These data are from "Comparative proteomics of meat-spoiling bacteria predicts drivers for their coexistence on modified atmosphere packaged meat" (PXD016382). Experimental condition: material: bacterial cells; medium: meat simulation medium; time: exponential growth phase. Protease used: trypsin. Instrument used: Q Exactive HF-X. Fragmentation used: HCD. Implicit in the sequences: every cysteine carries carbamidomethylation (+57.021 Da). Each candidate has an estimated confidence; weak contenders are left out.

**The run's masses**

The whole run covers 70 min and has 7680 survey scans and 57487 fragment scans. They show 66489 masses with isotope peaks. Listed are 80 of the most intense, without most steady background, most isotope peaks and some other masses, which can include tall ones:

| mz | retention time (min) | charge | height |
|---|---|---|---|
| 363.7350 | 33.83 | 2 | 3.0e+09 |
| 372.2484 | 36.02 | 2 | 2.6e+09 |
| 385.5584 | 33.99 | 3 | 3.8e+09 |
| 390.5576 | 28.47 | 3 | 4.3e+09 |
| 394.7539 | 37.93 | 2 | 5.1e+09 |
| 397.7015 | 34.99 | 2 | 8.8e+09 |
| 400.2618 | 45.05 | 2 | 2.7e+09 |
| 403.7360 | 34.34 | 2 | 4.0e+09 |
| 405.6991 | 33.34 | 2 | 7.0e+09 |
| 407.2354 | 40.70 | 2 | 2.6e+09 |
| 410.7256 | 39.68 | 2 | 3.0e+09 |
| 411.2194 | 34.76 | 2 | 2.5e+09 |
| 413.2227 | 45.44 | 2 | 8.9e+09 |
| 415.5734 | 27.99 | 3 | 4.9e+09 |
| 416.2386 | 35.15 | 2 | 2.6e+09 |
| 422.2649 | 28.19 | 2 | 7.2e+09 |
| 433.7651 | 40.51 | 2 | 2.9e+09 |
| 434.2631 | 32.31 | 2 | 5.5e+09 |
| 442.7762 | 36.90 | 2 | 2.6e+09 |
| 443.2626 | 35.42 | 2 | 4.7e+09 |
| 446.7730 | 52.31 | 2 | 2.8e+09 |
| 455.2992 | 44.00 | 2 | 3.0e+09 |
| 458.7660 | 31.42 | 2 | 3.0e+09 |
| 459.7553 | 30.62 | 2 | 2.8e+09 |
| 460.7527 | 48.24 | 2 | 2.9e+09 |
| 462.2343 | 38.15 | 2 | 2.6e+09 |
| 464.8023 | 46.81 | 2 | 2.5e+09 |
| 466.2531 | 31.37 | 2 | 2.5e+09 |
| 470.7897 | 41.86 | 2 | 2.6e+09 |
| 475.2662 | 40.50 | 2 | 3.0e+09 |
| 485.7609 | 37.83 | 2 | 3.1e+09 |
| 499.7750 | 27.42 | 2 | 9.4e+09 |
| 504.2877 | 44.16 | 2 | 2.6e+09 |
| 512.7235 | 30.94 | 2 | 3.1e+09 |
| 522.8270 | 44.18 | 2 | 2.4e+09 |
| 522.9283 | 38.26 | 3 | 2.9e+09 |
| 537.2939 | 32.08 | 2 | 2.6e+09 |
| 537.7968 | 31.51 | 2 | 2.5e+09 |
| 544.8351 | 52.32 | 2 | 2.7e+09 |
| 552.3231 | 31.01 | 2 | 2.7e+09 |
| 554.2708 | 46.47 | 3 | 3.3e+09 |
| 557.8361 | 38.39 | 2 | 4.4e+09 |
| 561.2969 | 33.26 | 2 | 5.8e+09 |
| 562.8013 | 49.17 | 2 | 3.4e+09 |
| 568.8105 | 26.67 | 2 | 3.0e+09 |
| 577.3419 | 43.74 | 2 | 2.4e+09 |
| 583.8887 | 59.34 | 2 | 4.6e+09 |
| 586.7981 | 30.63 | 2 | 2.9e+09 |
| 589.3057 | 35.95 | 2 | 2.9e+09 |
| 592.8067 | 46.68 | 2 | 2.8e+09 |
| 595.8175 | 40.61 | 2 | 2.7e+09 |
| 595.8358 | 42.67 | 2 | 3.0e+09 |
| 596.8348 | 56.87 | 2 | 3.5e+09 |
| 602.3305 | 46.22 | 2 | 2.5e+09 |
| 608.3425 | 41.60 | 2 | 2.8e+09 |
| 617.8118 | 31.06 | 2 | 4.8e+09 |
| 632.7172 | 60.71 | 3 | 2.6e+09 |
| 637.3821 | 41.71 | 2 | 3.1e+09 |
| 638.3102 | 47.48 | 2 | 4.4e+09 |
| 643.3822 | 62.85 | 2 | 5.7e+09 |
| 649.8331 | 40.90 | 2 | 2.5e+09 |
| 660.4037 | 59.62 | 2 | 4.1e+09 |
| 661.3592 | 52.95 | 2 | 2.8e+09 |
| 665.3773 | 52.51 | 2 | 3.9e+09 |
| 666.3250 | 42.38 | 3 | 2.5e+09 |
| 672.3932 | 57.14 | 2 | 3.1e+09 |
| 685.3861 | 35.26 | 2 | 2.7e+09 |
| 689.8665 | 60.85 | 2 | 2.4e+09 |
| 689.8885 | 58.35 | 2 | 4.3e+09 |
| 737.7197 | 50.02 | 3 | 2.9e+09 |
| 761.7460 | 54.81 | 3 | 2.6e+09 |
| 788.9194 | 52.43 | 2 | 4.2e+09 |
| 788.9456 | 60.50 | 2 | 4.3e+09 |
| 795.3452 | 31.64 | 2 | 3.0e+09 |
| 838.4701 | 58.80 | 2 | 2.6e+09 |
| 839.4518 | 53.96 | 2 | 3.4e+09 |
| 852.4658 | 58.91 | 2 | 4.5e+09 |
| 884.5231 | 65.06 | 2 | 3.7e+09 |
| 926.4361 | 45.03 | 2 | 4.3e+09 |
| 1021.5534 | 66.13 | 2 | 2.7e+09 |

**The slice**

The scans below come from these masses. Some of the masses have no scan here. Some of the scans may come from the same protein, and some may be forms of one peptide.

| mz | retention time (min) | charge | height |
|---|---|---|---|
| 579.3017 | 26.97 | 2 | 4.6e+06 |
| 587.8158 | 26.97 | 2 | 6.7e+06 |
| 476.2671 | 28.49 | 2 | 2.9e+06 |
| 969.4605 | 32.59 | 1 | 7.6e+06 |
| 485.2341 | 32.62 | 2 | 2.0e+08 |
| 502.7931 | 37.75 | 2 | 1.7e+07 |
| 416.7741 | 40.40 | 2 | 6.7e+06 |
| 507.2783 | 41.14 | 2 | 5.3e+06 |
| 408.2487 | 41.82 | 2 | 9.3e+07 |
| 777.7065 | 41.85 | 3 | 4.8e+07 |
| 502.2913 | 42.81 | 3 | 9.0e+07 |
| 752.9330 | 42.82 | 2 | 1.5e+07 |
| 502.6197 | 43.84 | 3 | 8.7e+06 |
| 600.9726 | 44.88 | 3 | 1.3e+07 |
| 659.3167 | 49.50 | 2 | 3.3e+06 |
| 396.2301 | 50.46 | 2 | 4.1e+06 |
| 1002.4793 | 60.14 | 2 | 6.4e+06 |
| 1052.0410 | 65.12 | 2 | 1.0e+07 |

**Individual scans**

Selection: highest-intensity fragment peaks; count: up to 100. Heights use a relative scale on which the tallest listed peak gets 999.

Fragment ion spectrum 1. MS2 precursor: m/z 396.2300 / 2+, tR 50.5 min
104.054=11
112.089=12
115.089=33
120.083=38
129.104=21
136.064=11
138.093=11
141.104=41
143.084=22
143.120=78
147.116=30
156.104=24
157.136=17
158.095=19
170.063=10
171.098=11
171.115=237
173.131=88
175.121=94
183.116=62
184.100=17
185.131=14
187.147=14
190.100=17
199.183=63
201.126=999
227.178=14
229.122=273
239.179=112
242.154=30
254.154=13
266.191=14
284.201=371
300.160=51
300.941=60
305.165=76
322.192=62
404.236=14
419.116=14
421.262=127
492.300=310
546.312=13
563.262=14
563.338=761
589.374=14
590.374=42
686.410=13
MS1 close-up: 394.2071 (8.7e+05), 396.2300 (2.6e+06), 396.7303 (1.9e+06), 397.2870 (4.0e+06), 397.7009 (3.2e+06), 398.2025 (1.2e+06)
Assignment: DLAAVFR
Certainty: confident, 99%
Annotated peaks: 112.089 -> immonium R-NH3, 115.089 -> int AA-CO, 120.083 -> immonium F, 143.084 -> int AA, 143.120 -> int AV-CO, 157.136 -> int LA-CO, 158.095 -> y1-NH3, 171.115 -> int AV, 175.121 -> y1, 185.131 -> int LA, 201.126 -> a2, 229.122 -> b2, 242.154 -> int AAV, 300.160 -> b3, 305.165 -> y2-NH3, 322.192 -> y2, 404.236 -> y3-NH3, 421.262 -> y3, 492.300 -> y4, 546.312 -> y5-NH3, 563.338 -> y5

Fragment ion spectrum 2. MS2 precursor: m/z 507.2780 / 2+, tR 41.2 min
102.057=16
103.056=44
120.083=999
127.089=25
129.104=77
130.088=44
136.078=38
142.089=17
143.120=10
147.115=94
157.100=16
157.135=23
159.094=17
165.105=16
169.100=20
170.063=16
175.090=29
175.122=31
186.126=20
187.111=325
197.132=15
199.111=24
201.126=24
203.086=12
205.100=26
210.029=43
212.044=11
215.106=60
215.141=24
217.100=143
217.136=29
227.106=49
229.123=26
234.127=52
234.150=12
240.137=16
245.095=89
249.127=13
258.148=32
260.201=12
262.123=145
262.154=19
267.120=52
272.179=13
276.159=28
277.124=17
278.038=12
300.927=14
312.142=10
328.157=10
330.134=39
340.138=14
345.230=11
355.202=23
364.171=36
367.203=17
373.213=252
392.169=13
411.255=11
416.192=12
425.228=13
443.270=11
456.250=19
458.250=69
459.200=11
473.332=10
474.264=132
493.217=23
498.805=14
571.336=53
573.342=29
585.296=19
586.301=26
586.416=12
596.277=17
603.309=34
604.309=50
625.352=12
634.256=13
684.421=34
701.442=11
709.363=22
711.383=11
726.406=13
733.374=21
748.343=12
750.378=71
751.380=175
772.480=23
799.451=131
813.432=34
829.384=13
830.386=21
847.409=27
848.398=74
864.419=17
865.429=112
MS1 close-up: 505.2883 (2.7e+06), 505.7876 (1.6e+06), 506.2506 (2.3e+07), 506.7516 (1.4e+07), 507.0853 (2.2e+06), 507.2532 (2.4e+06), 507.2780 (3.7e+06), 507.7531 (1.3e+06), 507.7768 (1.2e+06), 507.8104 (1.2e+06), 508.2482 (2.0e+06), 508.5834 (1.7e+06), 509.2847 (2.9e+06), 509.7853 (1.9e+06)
Assignment: unknown

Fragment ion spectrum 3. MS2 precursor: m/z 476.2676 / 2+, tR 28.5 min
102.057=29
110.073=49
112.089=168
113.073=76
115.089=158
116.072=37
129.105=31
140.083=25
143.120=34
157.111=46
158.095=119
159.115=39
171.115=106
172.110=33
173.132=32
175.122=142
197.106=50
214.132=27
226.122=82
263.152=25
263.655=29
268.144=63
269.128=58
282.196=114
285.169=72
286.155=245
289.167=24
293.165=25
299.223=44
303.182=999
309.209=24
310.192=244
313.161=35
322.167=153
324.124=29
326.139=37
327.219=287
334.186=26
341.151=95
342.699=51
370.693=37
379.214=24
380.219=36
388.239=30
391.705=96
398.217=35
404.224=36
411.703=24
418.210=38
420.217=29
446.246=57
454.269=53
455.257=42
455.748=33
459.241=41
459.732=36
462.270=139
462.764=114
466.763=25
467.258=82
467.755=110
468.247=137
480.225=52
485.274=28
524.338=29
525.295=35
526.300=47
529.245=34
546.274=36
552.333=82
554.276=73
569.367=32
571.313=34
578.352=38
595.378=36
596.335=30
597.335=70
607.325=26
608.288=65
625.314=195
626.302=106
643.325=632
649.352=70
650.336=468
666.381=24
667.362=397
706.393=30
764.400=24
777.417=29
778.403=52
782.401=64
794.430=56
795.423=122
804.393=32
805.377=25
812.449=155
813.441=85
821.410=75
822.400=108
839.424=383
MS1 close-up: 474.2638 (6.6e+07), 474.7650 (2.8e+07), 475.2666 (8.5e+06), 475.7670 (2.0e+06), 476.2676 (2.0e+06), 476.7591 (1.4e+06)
Assignment: REGHPSLR
Certainty: likely, 70%
Annotated peaks: 102.057 -> immonium E, 110.073 -> immonium H, 112.089 -> immonium R-NH3, 157.111 -> y1-H2O, 158.095 -> y1-NH3, 175.122 -> y1, 268.144 -> b2-H2O, 269.128 -> b2-NH3, 286.155 -> b2, 398.217 -> y7 2+, 467.258 -> precursor-H2O 2+, 467.755 -> precursor-NH3 2+, 649.352 -> y6-NH3, 666.381 -> y6, 777.417 -> b7, 778.403 -> y7-NH3, 795.423 -> y7

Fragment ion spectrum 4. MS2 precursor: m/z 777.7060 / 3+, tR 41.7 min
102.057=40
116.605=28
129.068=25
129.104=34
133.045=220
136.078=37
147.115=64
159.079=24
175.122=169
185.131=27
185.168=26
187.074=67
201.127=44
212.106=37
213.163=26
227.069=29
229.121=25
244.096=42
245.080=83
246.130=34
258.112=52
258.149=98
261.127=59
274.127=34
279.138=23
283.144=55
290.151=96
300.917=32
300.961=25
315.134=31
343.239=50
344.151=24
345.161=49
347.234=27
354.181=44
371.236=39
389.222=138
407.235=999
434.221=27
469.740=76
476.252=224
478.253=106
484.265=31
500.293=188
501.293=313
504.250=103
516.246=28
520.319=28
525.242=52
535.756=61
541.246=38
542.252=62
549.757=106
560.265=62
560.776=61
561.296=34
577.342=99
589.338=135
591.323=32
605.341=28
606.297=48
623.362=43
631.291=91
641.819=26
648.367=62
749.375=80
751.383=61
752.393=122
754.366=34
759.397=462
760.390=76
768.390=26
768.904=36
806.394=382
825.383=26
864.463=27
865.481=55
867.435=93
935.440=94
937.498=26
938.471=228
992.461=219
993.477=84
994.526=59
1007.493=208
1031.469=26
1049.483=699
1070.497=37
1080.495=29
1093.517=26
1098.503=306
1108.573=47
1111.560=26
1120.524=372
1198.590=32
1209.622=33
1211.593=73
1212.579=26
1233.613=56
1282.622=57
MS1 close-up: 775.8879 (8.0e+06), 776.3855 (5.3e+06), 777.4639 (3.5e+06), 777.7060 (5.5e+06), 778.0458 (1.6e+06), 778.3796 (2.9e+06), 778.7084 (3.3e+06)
Assignment: IVSHSVEDACLAGGEGCLSVDR
Certainty: confident, 99%
Annotated peaks: 102.057 -> immonium E, 129.068 -> int AG, 133.045 -> immonium C(cam), 159.079 -> int DA-CO, 175.122 -> y1, 185.131 -> int LA, 185.168 -> a2, 187.074 -> int DA, 201.127 -> int LS, 213.163 -> b2, 227.069 -> int ED-H2O, 229.121 -> int VE, 244.096 -> int GGE, 245.080 -> int ED, 246.130 -> int CL-CO, 274.127 -> int CL, 290.151 -> y2, 315.134 -> int AGGE, 344.151 -> int VED, 345.161 -> int ACL, 389.222 -> y3, 434.221 -> b8 2+, 469.740 -> b9 2+, 476.252 -> y4, 516.246 -> y10-H2O 2+, 525.242 -> y10 2+, 549.757 -> b10 2+, 589.338 -> y5, 606.297 -> b11 2+, 623.362 -> b6, 641.819 -> b12 2+, 749.375 -> y6, 806.394 -> y7, 867.435 -> b8, 935.440 -> y8, 938.471 -> b9, 992.461 -> y9, 1031.469 -> y10-H2O, 1049.483 -> y10, 1080.495 -> b10-H2O, 1098.503 -> b10, 1120.524 -> y11, 1211.593 -> b11, 1233.613 -> y12, 1282.622 -> b12

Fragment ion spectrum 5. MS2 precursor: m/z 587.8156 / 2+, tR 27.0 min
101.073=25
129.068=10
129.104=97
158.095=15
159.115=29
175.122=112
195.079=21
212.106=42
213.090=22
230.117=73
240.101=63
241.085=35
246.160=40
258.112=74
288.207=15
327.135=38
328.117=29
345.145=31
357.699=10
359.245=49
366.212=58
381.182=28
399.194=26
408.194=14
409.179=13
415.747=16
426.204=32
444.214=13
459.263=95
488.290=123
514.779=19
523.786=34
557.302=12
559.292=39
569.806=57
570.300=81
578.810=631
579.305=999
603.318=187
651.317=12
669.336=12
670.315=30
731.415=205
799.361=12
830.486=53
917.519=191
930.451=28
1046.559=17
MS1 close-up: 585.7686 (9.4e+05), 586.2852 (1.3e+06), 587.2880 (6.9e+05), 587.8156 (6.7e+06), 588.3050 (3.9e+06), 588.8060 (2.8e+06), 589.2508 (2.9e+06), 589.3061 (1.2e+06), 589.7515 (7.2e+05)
Assignment: KNESLEDALR
Certainty: likely, 65%
Alternative assignments: KNESLDEALR (unlikely, 10%)
Two adjacent residues could be the other way round.
Annotated peaks for the first candidate: 158.095 -> y1-NH3, 175.122 -> y1, 288.207 -> y2, 359.245 -> y3, 444.214 -> b8 2+, 578.810 -> precursor-H2O 2+, 579.305 -> precursor-NH3 2+, 603.318 -> y5, 799.361 -> b7-NH3

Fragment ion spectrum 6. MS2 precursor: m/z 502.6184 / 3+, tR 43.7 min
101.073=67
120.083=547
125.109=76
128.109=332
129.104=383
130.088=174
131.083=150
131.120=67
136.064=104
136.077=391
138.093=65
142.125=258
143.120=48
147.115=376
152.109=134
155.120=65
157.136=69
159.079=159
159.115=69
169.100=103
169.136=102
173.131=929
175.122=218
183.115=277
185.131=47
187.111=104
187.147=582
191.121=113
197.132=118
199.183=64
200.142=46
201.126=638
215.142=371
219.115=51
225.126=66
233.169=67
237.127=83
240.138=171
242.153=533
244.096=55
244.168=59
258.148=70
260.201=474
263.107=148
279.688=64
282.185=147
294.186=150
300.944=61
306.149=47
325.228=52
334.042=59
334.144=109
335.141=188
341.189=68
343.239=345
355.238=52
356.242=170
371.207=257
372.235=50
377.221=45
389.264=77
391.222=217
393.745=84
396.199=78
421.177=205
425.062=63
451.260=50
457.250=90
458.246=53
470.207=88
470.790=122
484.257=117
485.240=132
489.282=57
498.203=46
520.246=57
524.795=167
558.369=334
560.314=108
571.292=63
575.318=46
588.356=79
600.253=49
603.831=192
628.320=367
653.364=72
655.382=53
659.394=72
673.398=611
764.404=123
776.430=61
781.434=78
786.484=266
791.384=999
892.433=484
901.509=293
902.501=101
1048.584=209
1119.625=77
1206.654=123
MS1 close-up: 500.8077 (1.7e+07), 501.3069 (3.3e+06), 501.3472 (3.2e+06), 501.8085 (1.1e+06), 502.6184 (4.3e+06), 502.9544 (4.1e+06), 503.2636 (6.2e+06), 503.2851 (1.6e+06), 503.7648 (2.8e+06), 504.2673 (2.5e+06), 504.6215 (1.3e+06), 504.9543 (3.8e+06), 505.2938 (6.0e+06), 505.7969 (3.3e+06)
Assignment: VTVSAFDIN(deam)SKPVK
Certainty: confident, 99%
Annotated peaks: 120.083 -> immonium F, 129.104 -> y1-H2O, 130.088 -> y1-NH3, 147.115 -> y1, 173.131 -> a2, 183.115 -> b2-H2O, 201.126 -> b2, 240.138 -> int VSA-H2O, 258.148 -> int VSA, 279.688 -> y5 2+, 282.185 -> b3-H2O, 306.149 -> int SAF, 325.228 -> y3-H2O, 334.144 -> int AFD, 343.239 -> y3, 393.745 -> y7 2+, 421.177 -> int SAFD, 451.260 -> y8 2+, 524.795 -> y9 2+, 558.369 -> y5, 560.314 -> y10 2+, 603.831 -> y11 2+, 653.364 -> y12 2+, 655.382 -> y6-H2O, 673.398 -> y6, 786.484 -> y7, 901.509 -> y8, 1048.584 -> y9, 1119.625 -> y10, 1206.654 -> y11

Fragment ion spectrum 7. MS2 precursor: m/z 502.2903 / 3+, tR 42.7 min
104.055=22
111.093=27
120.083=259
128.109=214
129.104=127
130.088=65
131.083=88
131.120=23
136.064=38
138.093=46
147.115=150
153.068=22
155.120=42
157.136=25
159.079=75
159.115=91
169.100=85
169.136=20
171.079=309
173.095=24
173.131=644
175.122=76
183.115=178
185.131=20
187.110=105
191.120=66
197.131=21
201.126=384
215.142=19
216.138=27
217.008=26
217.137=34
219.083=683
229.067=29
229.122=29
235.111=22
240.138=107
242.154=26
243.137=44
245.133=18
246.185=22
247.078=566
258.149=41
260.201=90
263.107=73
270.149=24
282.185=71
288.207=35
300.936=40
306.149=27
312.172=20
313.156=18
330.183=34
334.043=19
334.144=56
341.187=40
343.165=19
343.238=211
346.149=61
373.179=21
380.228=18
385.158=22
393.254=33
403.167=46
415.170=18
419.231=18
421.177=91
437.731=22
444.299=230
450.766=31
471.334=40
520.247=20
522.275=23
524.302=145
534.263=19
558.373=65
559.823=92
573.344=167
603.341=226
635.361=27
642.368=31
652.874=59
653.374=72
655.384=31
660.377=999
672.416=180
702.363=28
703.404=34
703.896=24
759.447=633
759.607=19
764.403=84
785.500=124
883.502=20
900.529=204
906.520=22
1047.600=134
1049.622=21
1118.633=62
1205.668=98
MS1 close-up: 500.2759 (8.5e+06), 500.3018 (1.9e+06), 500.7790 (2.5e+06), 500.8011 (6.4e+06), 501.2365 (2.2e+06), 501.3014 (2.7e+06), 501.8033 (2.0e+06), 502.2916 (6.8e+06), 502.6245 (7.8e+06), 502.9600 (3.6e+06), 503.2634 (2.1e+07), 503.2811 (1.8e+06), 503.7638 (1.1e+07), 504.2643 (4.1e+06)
Compared with scan 6, the neutral mass is about 0.98 Da lighter. Recurring here: that scan's b2, y1, y3 and y5. Shifted by that mass, divided by the ion's charge: scan 6's y6 to 672.416, y7 to 785.500, y7 2+ to 393.254, y8 to 900.529, y8 2+ to 450.766.
Assignment: VTVSAFDINSKPVK
Certainty: confident, 99%
Annotated peaks: 120.083 -> immonium F, 129.104 -> y1-H2O, 130.088 -> y1-NH3, 147.115 -> y1, 173.131 -> a2, 183.115 -> b2-H2O, 201.126 -> b2, 240.138 -> int VSA-H2O, 246.185 -> y2, 258.149 -> int VSA, 282.185 -> b3-H2O, 306.149 -> int SAF, 312.172 -> int NSK-H2O, 330.183 -> int NSK, 334.144 -> int AFD, 343.165 -> int DIN, 343.238 -> y3, 393.254 -> y7 2+, 421.177 -> int SAFD, 450.766 -> y8 2+, 471.334 -> y4, 524.302 -> y9 2+, 558.373 -> y5, 559.823 -> y10 2+, 603.341 -> y11 2+, 652.874 -> y12 2+, 653.374 -> y12 2+ isotope, 655.384 -> y6-NH3, 672.416 -> y6, 702.363 -> b7-H2O, 703.404 -> y13 2+, 785.500 -> y7, 883.502 -> y8-NH3, 900.529 -> y8, 1047.600 -> y9, 1118.633 -> y10, 1205.668 -> y11
Probable second peptide in the scan: DMVSEGVLR [z=2] - 175.122 -> y1, 247.078 -> b2, 288.207 -> y2, 346.149 -> b3, 444.299 -> y4, 573.344 -> y5, 660.377 -> y6, 759.447 -> y7

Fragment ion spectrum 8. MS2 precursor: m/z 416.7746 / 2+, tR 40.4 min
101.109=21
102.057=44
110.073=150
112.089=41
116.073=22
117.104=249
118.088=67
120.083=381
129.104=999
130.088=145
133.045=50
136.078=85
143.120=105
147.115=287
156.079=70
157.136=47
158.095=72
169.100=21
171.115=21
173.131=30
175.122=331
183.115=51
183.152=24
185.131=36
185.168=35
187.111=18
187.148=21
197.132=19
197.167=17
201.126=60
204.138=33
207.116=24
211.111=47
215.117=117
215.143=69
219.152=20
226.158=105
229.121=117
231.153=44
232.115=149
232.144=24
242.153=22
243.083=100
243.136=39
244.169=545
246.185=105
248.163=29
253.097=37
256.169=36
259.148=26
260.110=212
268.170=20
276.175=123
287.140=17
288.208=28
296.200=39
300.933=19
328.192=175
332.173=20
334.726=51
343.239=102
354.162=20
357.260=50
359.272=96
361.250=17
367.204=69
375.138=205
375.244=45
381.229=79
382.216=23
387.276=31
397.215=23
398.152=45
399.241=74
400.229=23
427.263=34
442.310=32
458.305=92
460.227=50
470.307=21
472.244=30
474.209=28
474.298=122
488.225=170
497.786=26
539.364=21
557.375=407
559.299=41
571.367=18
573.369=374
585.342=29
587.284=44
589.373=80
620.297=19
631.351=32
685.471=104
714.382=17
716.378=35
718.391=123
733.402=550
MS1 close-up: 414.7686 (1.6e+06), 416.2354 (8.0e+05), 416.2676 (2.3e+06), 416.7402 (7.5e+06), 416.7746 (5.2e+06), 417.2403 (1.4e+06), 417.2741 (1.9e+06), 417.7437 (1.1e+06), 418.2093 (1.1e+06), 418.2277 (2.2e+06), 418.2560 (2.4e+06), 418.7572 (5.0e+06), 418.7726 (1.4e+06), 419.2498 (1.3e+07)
Assignment: FKVTLPK
Certainty: confident, 99%
Annotated peaks: 101.109 -> immonium K, 120.083 -> immonium F, 129.104 -> y1-H2O, 130.088 -> y1-NH3, 147.115 -> y1, 226.158 -> y2-H2O, 244.169 -> y2, 259.148 -> b2-NH3, 276.175 -> b2, 334.726 -> y6-NH3 2+, 343.239 -> y6 2+, 375.244 -> b3, 442.310 -> int KVTL, 458.305 -> y4, 539.364 -> y5-H2O, 557.375 -> y5, 571.367 -> b5-H2O, 685.471 -> y6
Probable second peptide in the scan: VCVDLVK [z=2] - 246.185 -> y2, 260.110 -> b2, 359.272 -> y3, 474.209 -> b4, 474.298 -> y4, 573.369 -> y5, 733.402 -> y6

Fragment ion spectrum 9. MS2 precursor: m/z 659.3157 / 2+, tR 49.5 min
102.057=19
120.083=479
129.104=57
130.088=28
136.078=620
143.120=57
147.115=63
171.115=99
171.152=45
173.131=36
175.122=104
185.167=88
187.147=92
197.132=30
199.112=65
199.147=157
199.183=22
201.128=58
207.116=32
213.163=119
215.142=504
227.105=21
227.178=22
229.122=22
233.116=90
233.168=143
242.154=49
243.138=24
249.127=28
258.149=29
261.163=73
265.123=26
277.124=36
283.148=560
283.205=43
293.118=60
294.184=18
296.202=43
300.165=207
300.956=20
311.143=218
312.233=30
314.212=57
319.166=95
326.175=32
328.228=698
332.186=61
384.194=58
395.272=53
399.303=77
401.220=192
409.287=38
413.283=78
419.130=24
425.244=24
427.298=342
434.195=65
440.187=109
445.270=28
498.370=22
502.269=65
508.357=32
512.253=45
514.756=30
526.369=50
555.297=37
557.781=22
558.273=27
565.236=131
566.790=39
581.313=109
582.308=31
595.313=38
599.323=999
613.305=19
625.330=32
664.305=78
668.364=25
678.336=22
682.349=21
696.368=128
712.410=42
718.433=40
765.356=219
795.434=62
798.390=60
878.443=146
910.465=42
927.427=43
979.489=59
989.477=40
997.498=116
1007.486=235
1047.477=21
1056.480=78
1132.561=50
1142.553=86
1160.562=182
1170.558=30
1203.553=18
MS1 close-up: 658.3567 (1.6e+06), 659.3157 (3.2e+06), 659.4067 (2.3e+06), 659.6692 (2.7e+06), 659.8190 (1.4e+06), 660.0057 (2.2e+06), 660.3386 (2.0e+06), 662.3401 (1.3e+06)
Assignment: FYEITVMDGDK
Certainty: confident, 99%
Annotated peaks: 102.057 -> immonium E, 120.083 -> immonium F, 129.104 -> y1-H2O, 130.088 -> y1-NH3, 136.078 -> immonium Y, 147.115 -> y1, 283.148 -> a2, 296.202 -> int ITV-H2O, 311.143 -> b2, 314.212 -> int ITV, 319.166 -> y3, 419.130 -> int MDGD, 434.195 -> y4, 440.187 -> b3, 565.236 -> y5, 664.305 -> y6, 765.356 -> y7, 878.443 -> y8, 989.477 -> y9-H2O, 1007.486 -> y9, 1056.480 -> b9, 1170.558 -> y10

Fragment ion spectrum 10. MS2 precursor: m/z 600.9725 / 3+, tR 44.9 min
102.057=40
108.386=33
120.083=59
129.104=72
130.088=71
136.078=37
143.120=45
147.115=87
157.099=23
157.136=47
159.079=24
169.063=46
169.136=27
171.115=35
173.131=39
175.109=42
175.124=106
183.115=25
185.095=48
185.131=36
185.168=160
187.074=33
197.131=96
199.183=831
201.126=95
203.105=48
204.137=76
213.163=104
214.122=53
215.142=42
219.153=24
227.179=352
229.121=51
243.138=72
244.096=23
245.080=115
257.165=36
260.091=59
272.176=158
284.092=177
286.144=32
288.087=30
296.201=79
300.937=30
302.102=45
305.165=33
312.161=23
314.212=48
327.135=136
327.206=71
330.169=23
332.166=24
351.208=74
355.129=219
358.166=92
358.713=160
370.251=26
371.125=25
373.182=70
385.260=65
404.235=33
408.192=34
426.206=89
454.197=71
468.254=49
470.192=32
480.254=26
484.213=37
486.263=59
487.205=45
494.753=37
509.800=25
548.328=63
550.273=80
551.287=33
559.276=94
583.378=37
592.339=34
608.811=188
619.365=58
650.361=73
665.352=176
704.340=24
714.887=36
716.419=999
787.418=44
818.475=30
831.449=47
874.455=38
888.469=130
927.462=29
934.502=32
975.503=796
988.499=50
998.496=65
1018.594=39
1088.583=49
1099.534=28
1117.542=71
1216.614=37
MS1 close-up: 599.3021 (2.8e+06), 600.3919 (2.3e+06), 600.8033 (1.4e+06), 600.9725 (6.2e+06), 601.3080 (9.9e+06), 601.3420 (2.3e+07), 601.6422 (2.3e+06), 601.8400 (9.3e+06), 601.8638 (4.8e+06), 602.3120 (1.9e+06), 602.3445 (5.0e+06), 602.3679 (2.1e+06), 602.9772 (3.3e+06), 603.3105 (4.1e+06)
Assignment: EGDAVIVENSHGLEFGK
Certainty: confident, 99%
Annotated peaks: 102.057 -> a1, 120.083 -> immonium F, 129.104 -> y1-H2O, 130.088 -> y1-NH3, 147.115 -> y1, 159.079 -> a2, 169.063 -> b2-H2O, 187.074 -> b2, 204.137 -> y2, 244.096 -> int GDA, 284.092 -> b3-H2O, 286.144 -> int DAV, 302.102 -> b3, 351.208 -> y3, 355.129 -> b4-H2O, 454.197 -> b5-H2O, 480.254 -> y4, 494.753 -> y9 2+, 550.273 -> y10-H2O 2+, 559.276 -> y10 2+, 608.811 -> y11 2+, 650.361 -> y6, 665.352 -> y12 2+, 714.887 -> y13 2+, 787.418 -> y7, 874.455 -> y8, 927.462 -> b9, 988.499 -> y9, 1099.534 -> y10-H2O, 1117.542 -> y10, 1216.614 -> y11

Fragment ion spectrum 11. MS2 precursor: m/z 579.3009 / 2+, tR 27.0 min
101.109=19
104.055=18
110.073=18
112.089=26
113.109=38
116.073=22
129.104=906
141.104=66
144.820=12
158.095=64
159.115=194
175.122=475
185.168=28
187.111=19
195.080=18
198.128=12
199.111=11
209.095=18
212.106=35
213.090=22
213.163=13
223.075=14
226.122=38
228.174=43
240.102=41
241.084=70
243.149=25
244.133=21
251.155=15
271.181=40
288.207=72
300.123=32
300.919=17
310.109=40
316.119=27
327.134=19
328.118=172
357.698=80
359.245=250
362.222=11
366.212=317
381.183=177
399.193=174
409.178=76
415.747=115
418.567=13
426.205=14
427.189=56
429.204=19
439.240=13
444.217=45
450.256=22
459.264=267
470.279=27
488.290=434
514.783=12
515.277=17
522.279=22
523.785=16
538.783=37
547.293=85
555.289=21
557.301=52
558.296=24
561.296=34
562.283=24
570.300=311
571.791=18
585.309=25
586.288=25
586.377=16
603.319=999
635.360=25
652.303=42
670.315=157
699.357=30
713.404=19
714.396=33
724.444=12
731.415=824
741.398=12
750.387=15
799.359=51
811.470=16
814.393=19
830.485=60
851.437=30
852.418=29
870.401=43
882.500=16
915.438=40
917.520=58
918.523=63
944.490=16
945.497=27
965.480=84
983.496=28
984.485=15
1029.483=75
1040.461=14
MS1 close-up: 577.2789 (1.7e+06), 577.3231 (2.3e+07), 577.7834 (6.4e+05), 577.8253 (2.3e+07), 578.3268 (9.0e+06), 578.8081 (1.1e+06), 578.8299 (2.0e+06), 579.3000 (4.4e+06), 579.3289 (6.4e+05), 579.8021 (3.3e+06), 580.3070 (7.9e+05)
Assignment: no confident match

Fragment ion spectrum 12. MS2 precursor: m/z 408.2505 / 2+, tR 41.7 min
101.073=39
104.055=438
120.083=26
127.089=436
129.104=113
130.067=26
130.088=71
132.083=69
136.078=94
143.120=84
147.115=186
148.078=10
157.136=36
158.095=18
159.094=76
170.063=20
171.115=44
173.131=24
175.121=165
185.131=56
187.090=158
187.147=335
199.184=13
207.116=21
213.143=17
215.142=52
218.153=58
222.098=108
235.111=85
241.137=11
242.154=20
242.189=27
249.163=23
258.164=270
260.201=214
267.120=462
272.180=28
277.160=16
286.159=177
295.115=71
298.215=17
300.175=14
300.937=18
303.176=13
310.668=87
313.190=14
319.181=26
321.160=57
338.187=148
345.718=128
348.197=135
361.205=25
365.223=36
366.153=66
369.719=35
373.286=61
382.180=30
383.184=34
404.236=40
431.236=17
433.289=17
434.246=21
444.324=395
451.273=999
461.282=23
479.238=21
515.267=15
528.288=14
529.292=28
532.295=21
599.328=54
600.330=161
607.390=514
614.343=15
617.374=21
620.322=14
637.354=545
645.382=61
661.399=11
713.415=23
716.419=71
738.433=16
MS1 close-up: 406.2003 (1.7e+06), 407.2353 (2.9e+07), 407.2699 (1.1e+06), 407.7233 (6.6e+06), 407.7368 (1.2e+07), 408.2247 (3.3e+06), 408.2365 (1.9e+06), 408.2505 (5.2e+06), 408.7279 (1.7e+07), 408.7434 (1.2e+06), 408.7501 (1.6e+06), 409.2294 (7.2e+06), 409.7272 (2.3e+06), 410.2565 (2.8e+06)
Assignment: VALQWAK
Certainty: probable, 90%
Annotated peaks: 101.073 -> immonium Q, 129.104 -> y1-H2O, 130.088 -> y1-NH3, 143.120 -> a2, 147.115 -> y1, 159.094 -> immonium W, 171.115 -> b2, 218.153 -> y2, 404.236 -> y3, 515.267 -> y4-NH3, 532.295 -> y4, 645.382 -> y5, 716.419 -> y6

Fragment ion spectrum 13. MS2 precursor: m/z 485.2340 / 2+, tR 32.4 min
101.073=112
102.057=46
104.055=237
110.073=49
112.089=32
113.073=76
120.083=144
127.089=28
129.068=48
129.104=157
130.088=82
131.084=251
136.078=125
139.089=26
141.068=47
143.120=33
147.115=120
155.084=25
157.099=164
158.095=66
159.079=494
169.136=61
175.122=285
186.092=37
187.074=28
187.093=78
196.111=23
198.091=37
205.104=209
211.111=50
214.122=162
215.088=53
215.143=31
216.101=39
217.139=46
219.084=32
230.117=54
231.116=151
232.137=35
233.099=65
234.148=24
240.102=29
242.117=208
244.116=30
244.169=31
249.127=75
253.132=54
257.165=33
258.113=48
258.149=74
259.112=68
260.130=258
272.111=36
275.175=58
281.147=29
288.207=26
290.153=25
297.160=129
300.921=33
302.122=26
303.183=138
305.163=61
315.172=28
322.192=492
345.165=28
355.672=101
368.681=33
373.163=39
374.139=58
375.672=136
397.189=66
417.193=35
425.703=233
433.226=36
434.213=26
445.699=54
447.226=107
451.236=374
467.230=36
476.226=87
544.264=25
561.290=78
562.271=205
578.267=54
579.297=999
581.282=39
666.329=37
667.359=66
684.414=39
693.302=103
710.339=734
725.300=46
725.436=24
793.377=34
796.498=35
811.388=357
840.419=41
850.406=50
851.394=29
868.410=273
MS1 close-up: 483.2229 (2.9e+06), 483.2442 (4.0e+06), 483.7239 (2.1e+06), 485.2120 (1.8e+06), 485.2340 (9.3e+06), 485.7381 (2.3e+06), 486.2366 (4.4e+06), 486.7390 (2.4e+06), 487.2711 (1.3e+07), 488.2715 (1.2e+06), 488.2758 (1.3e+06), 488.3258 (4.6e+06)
Assignment: TGTMQEFR
Certainty: confident, 99%
Annotated peaks: 101.073 -> immonium Q, 102.057 -> immonium E, 104.055 -> immonium M, 112.089 -> immonium R-NH3, 120.083 -> immonium F, 131.084 -> a2, 141.068 -> b2-H2O, 158.095 -> y1-NH3, 159.079 -> b2, 175.122 -> y1, 205.104 -> int TM-CO, 215.088 -> int TM-H2O, 230.117 -> int QE-CO, 233.099 -> int TM, 240.102 -> int QE-H2O, 242.117 -> b3-H2O, 258.113 -> int QE, 260.130 -> b3, 281.147 -> y4-H2O 2+, 290.153 -> y4 2+, 305.163 -> y2-NH3, 322.192 -> y2, 355.672 -> y5 2+, 373.163 -> b4-H2O, 397.189 -> y6-H2O 2+, 425.703 -> y7-H2O 2+, 433.226 -> y3-H2O, 434.213 -> y3-NH3, 451.236 -> y3, 476.226 -> precursor-H2O 2+, 561.290 -> y4-H2O, 562.271 -> y4-NH3, 579.297 -> y4, 710.339 -> y5, 793.377 -> y6-H2O, 811.388 -> y6, 850.406 -> y7-H2O, 868.410 -> y7

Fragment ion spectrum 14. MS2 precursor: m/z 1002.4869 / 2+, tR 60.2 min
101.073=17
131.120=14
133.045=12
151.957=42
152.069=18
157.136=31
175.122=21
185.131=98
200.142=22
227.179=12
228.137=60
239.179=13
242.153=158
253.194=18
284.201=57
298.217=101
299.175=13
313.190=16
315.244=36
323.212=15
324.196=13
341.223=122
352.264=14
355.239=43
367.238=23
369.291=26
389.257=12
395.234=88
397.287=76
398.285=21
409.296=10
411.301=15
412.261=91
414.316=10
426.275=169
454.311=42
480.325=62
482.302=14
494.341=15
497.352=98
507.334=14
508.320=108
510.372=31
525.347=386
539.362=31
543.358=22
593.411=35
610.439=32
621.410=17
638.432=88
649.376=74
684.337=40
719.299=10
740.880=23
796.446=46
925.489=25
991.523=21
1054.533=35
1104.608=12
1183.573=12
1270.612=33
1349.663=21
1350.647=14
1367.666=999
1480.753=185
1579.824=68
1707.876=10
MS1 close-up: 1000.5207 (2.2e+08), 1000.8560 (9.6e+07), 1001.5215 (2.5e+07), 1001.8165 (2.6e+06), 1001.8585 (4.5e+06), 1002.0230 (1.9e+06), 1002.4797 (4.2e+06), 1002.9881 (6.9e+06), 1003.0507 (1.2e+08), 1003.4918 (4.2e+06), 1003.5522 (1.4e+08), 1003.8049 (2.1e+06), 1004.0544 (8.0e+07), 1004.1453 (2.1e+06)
Assignment: MLCCSTFLGDFEPVSIK
Certainty: possible, 60%
Annotated peaks: 525.347 -> y5-H2O, 543.358 -> y5, 991.523 -> y9, 1104.608 -> y10

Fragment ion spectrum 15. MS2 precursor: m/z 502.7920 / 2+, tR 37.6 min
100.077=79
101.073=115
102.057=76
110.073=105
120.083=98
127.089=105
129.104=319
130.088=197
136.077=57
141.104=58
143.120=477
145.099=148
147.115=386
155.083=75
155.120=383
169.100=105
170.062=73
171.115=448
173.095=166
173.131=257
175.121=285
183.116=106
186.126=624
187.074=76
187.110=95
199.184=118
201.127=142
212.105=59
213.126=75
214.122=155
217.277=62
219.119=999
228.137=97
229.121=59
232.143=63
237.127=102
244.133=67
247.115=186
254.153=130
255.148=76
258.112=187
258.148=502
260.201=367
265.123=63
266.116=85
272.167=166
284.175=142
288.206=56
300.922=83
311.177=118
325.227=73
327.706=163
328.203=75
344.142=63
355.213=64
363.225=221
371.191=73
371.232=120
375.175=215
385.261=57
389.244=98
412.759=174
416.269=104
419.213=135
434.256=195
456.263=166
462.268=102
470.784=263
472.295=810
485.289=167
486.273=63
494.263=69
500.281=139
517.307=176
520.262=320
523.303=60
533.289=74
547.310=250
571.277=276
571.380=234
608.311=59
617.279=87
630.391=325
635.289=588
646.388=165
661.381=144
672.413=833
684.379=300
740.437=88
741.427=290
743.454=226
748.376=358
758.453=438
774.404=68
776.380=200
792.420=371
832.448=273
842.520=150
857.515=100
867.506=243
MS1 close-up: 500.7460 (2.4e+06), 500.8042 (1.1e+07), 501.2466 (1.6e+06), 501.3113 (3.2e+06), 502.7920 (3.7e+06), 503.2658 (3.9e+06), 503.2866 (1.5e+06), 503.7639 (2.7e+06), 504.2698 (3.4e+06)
Assignment: M(ox)VAGLNQKK
Certainty: possible, 45%
Annotated peaks: 129.104 -> y1-H2O, 130.088 -> y1-NH3, 147.115 -> y1, 219.119 -> a2, 247.115 -> b2, 375.175 -> b4, 470.784 -> precursor-CH4SO 2+, 494.263 -> precursor-NH3 2+, 500.281 -> y4-NH3, 517.307 -> y4, 630.391 -> y5, 741.427 -> y7-NH3, 758.453 -> y7, 857.515 -> y8

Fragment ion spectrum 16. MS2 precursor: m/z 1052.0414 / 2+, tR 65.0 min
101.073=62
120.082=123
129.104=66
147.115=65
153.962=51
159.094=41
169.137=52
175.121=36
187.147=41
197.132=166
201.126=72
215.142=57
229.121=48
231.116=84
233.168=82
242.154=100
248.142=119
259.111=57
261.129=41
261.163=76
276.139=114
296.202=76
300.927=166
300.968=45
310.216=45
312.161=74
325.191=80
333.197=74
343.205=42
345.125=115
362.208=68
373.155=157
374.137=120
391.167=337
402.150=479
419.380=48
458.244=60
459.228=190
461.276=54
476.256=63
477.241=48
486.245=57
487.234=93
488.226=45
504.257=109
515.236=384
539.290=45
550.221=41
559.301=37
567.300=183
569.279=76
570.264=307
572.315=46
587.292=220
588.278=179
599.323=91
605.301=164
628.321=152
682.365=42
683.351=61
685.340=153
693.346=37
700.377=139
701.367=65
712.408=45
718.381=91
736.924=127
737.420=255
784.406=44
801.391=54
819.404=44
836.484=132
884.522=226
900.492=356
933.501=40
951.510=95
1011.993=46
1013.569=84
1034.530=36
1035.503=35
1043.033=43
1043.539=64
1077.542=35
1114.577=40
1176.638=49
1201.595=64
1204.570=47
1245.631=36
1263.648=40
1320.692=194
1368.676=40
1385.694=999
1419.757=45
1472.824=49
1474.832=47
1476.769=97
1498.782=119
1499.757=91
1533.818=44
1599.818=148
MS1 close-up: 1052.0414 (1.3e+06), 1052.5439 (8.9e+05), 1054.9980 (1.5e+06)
Assignment: QFDITLPSSYDVGISFWK
Certainty: confident, 99%
Annotated peaks: 101.073 -> a1, 120.082 -> immonium F, 129.104 -> y1-H2O, 147.115 -> y1, 159.094 -> immonium W, 248.142 -> a2, 259.111 -> b2-NH3, 276.139 -> b2, 333.197 -> y2, 373.155 -> b3-H2O, 374.137 -> b3-NH3, 391.167 -> b3, 476.256 -> a4, 477.241 -> int FDIT, 486.245 -> b4-H2O, 487.234 -> b4-NH3, 504.257 -> b4, 550.221 -> int PSSYD, 567.300 -> y4, 587.292 -> b5-H2O, 588.278 -> b5-NH3, 605.301 -> b5, 693.346 -> y12 2+, 700.377 -> b6-H2O, 701.367 -> b6-NH3, 718.381 -> b6, 737.420 -> y6, 836.484 -> y7, 933.501 -> y8-H2O, 951.510 -> y8, 1043.033 -> precursor-H2O 2+, 1043.539 -> precursor-NH3 2+, 1114.577 -> y9, 1201.595 -> y10, 1368.676 -> y12-NH3, 1385.694 -> y12, 1498.782 -> y13, 1599.818 -> y14

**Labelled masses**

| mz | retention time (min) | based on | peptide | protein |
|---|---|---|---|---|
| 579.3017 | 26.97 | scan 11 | unknown | - |
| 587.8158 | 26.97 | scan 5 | KNESLEDALR (uncertain) | rpsU, if the peptide is right |
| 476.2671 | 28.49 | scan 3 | REGHPSLR (uncertain) | defB, if the peptide is right |
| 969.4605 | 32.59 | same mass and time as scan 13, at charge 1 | TGTMQEFR | rpsU |
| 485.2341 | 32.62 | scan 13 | TGTMQEFR | rpsU |
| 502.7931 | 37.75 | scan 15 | M(ox)VAGLNQKK (only a guess) | recD2, if the peptide is right |
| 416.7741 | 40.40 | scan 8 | FKVTLPK | PepSY domain-containing protein (A0A1D2KME8) |
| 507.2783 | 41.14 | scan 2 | unknown | - |
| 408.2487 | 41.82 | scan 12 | VALQWAK | N-acetyltransferase (A0A1D2K1M5) |
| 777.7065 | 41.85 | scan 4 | IVSHSVEDACLAGGEGCLSVDR | defB |
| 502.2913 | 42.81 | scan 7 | VTVSAFDINSKPVK | defB |
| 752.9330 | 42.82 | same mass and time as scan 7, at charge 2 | VTVSAFDINSKPVK | defB |
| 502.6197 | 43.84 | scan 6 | VTVSAFDIN(deam)SKPVK | defB |
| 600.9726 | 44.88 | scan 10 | EGDAVIVENSHGLEFGK | Stage 0 sporulation protein (A0A1D2JYR3) |
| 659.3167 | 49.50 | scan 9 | FYEITVMDGDK | PepSY domain-containing protein (A0A1D2KME8) |
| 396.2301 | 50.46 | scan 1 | DLAAVFR | Stage 0 sporulation protein (A0A1D2JYR3) |
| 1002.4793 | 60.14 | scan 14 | MLCCSTFLGDFEPVSIK (uncertain) | Stage 0 sporulation protein (A0A1D2JYR3), if the peptide is right |
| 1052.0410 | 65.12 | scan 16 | QFDITLPSSYDVGISFWK | N-acetyltransferase (A0A1D2K1M5) |

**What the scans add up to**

- Scans 1 and 10: 2 peptides of Stage 0 sporulation protein (CNY62_06090, A0A1D2JYR3). These scans cover residues 27-43 and 132-138 of its 271 residues. Scan 14 may belong here too.
- Scans 4, 6 and 7: 2 peptides of Peptide deformylase (defB, A0A1D2K9P2). These scans cover residues 94-115 and 127-140 of its 183 residues. Scan 3 may belong here too.
- Scans 8 and 9: 2 peptides of PepSY domain-containing protein (CNY62_04515, A0A1D2KME8). These scans cover residues 53-59 and 169-179 of its 198 residues.
- Scans 12 and 16: 2 peptides of N-acetyltransferase (BTBSAS_280016, A0A1D2K1M5). These scans cover residues 108-114 and 120-137 of its 157 residues.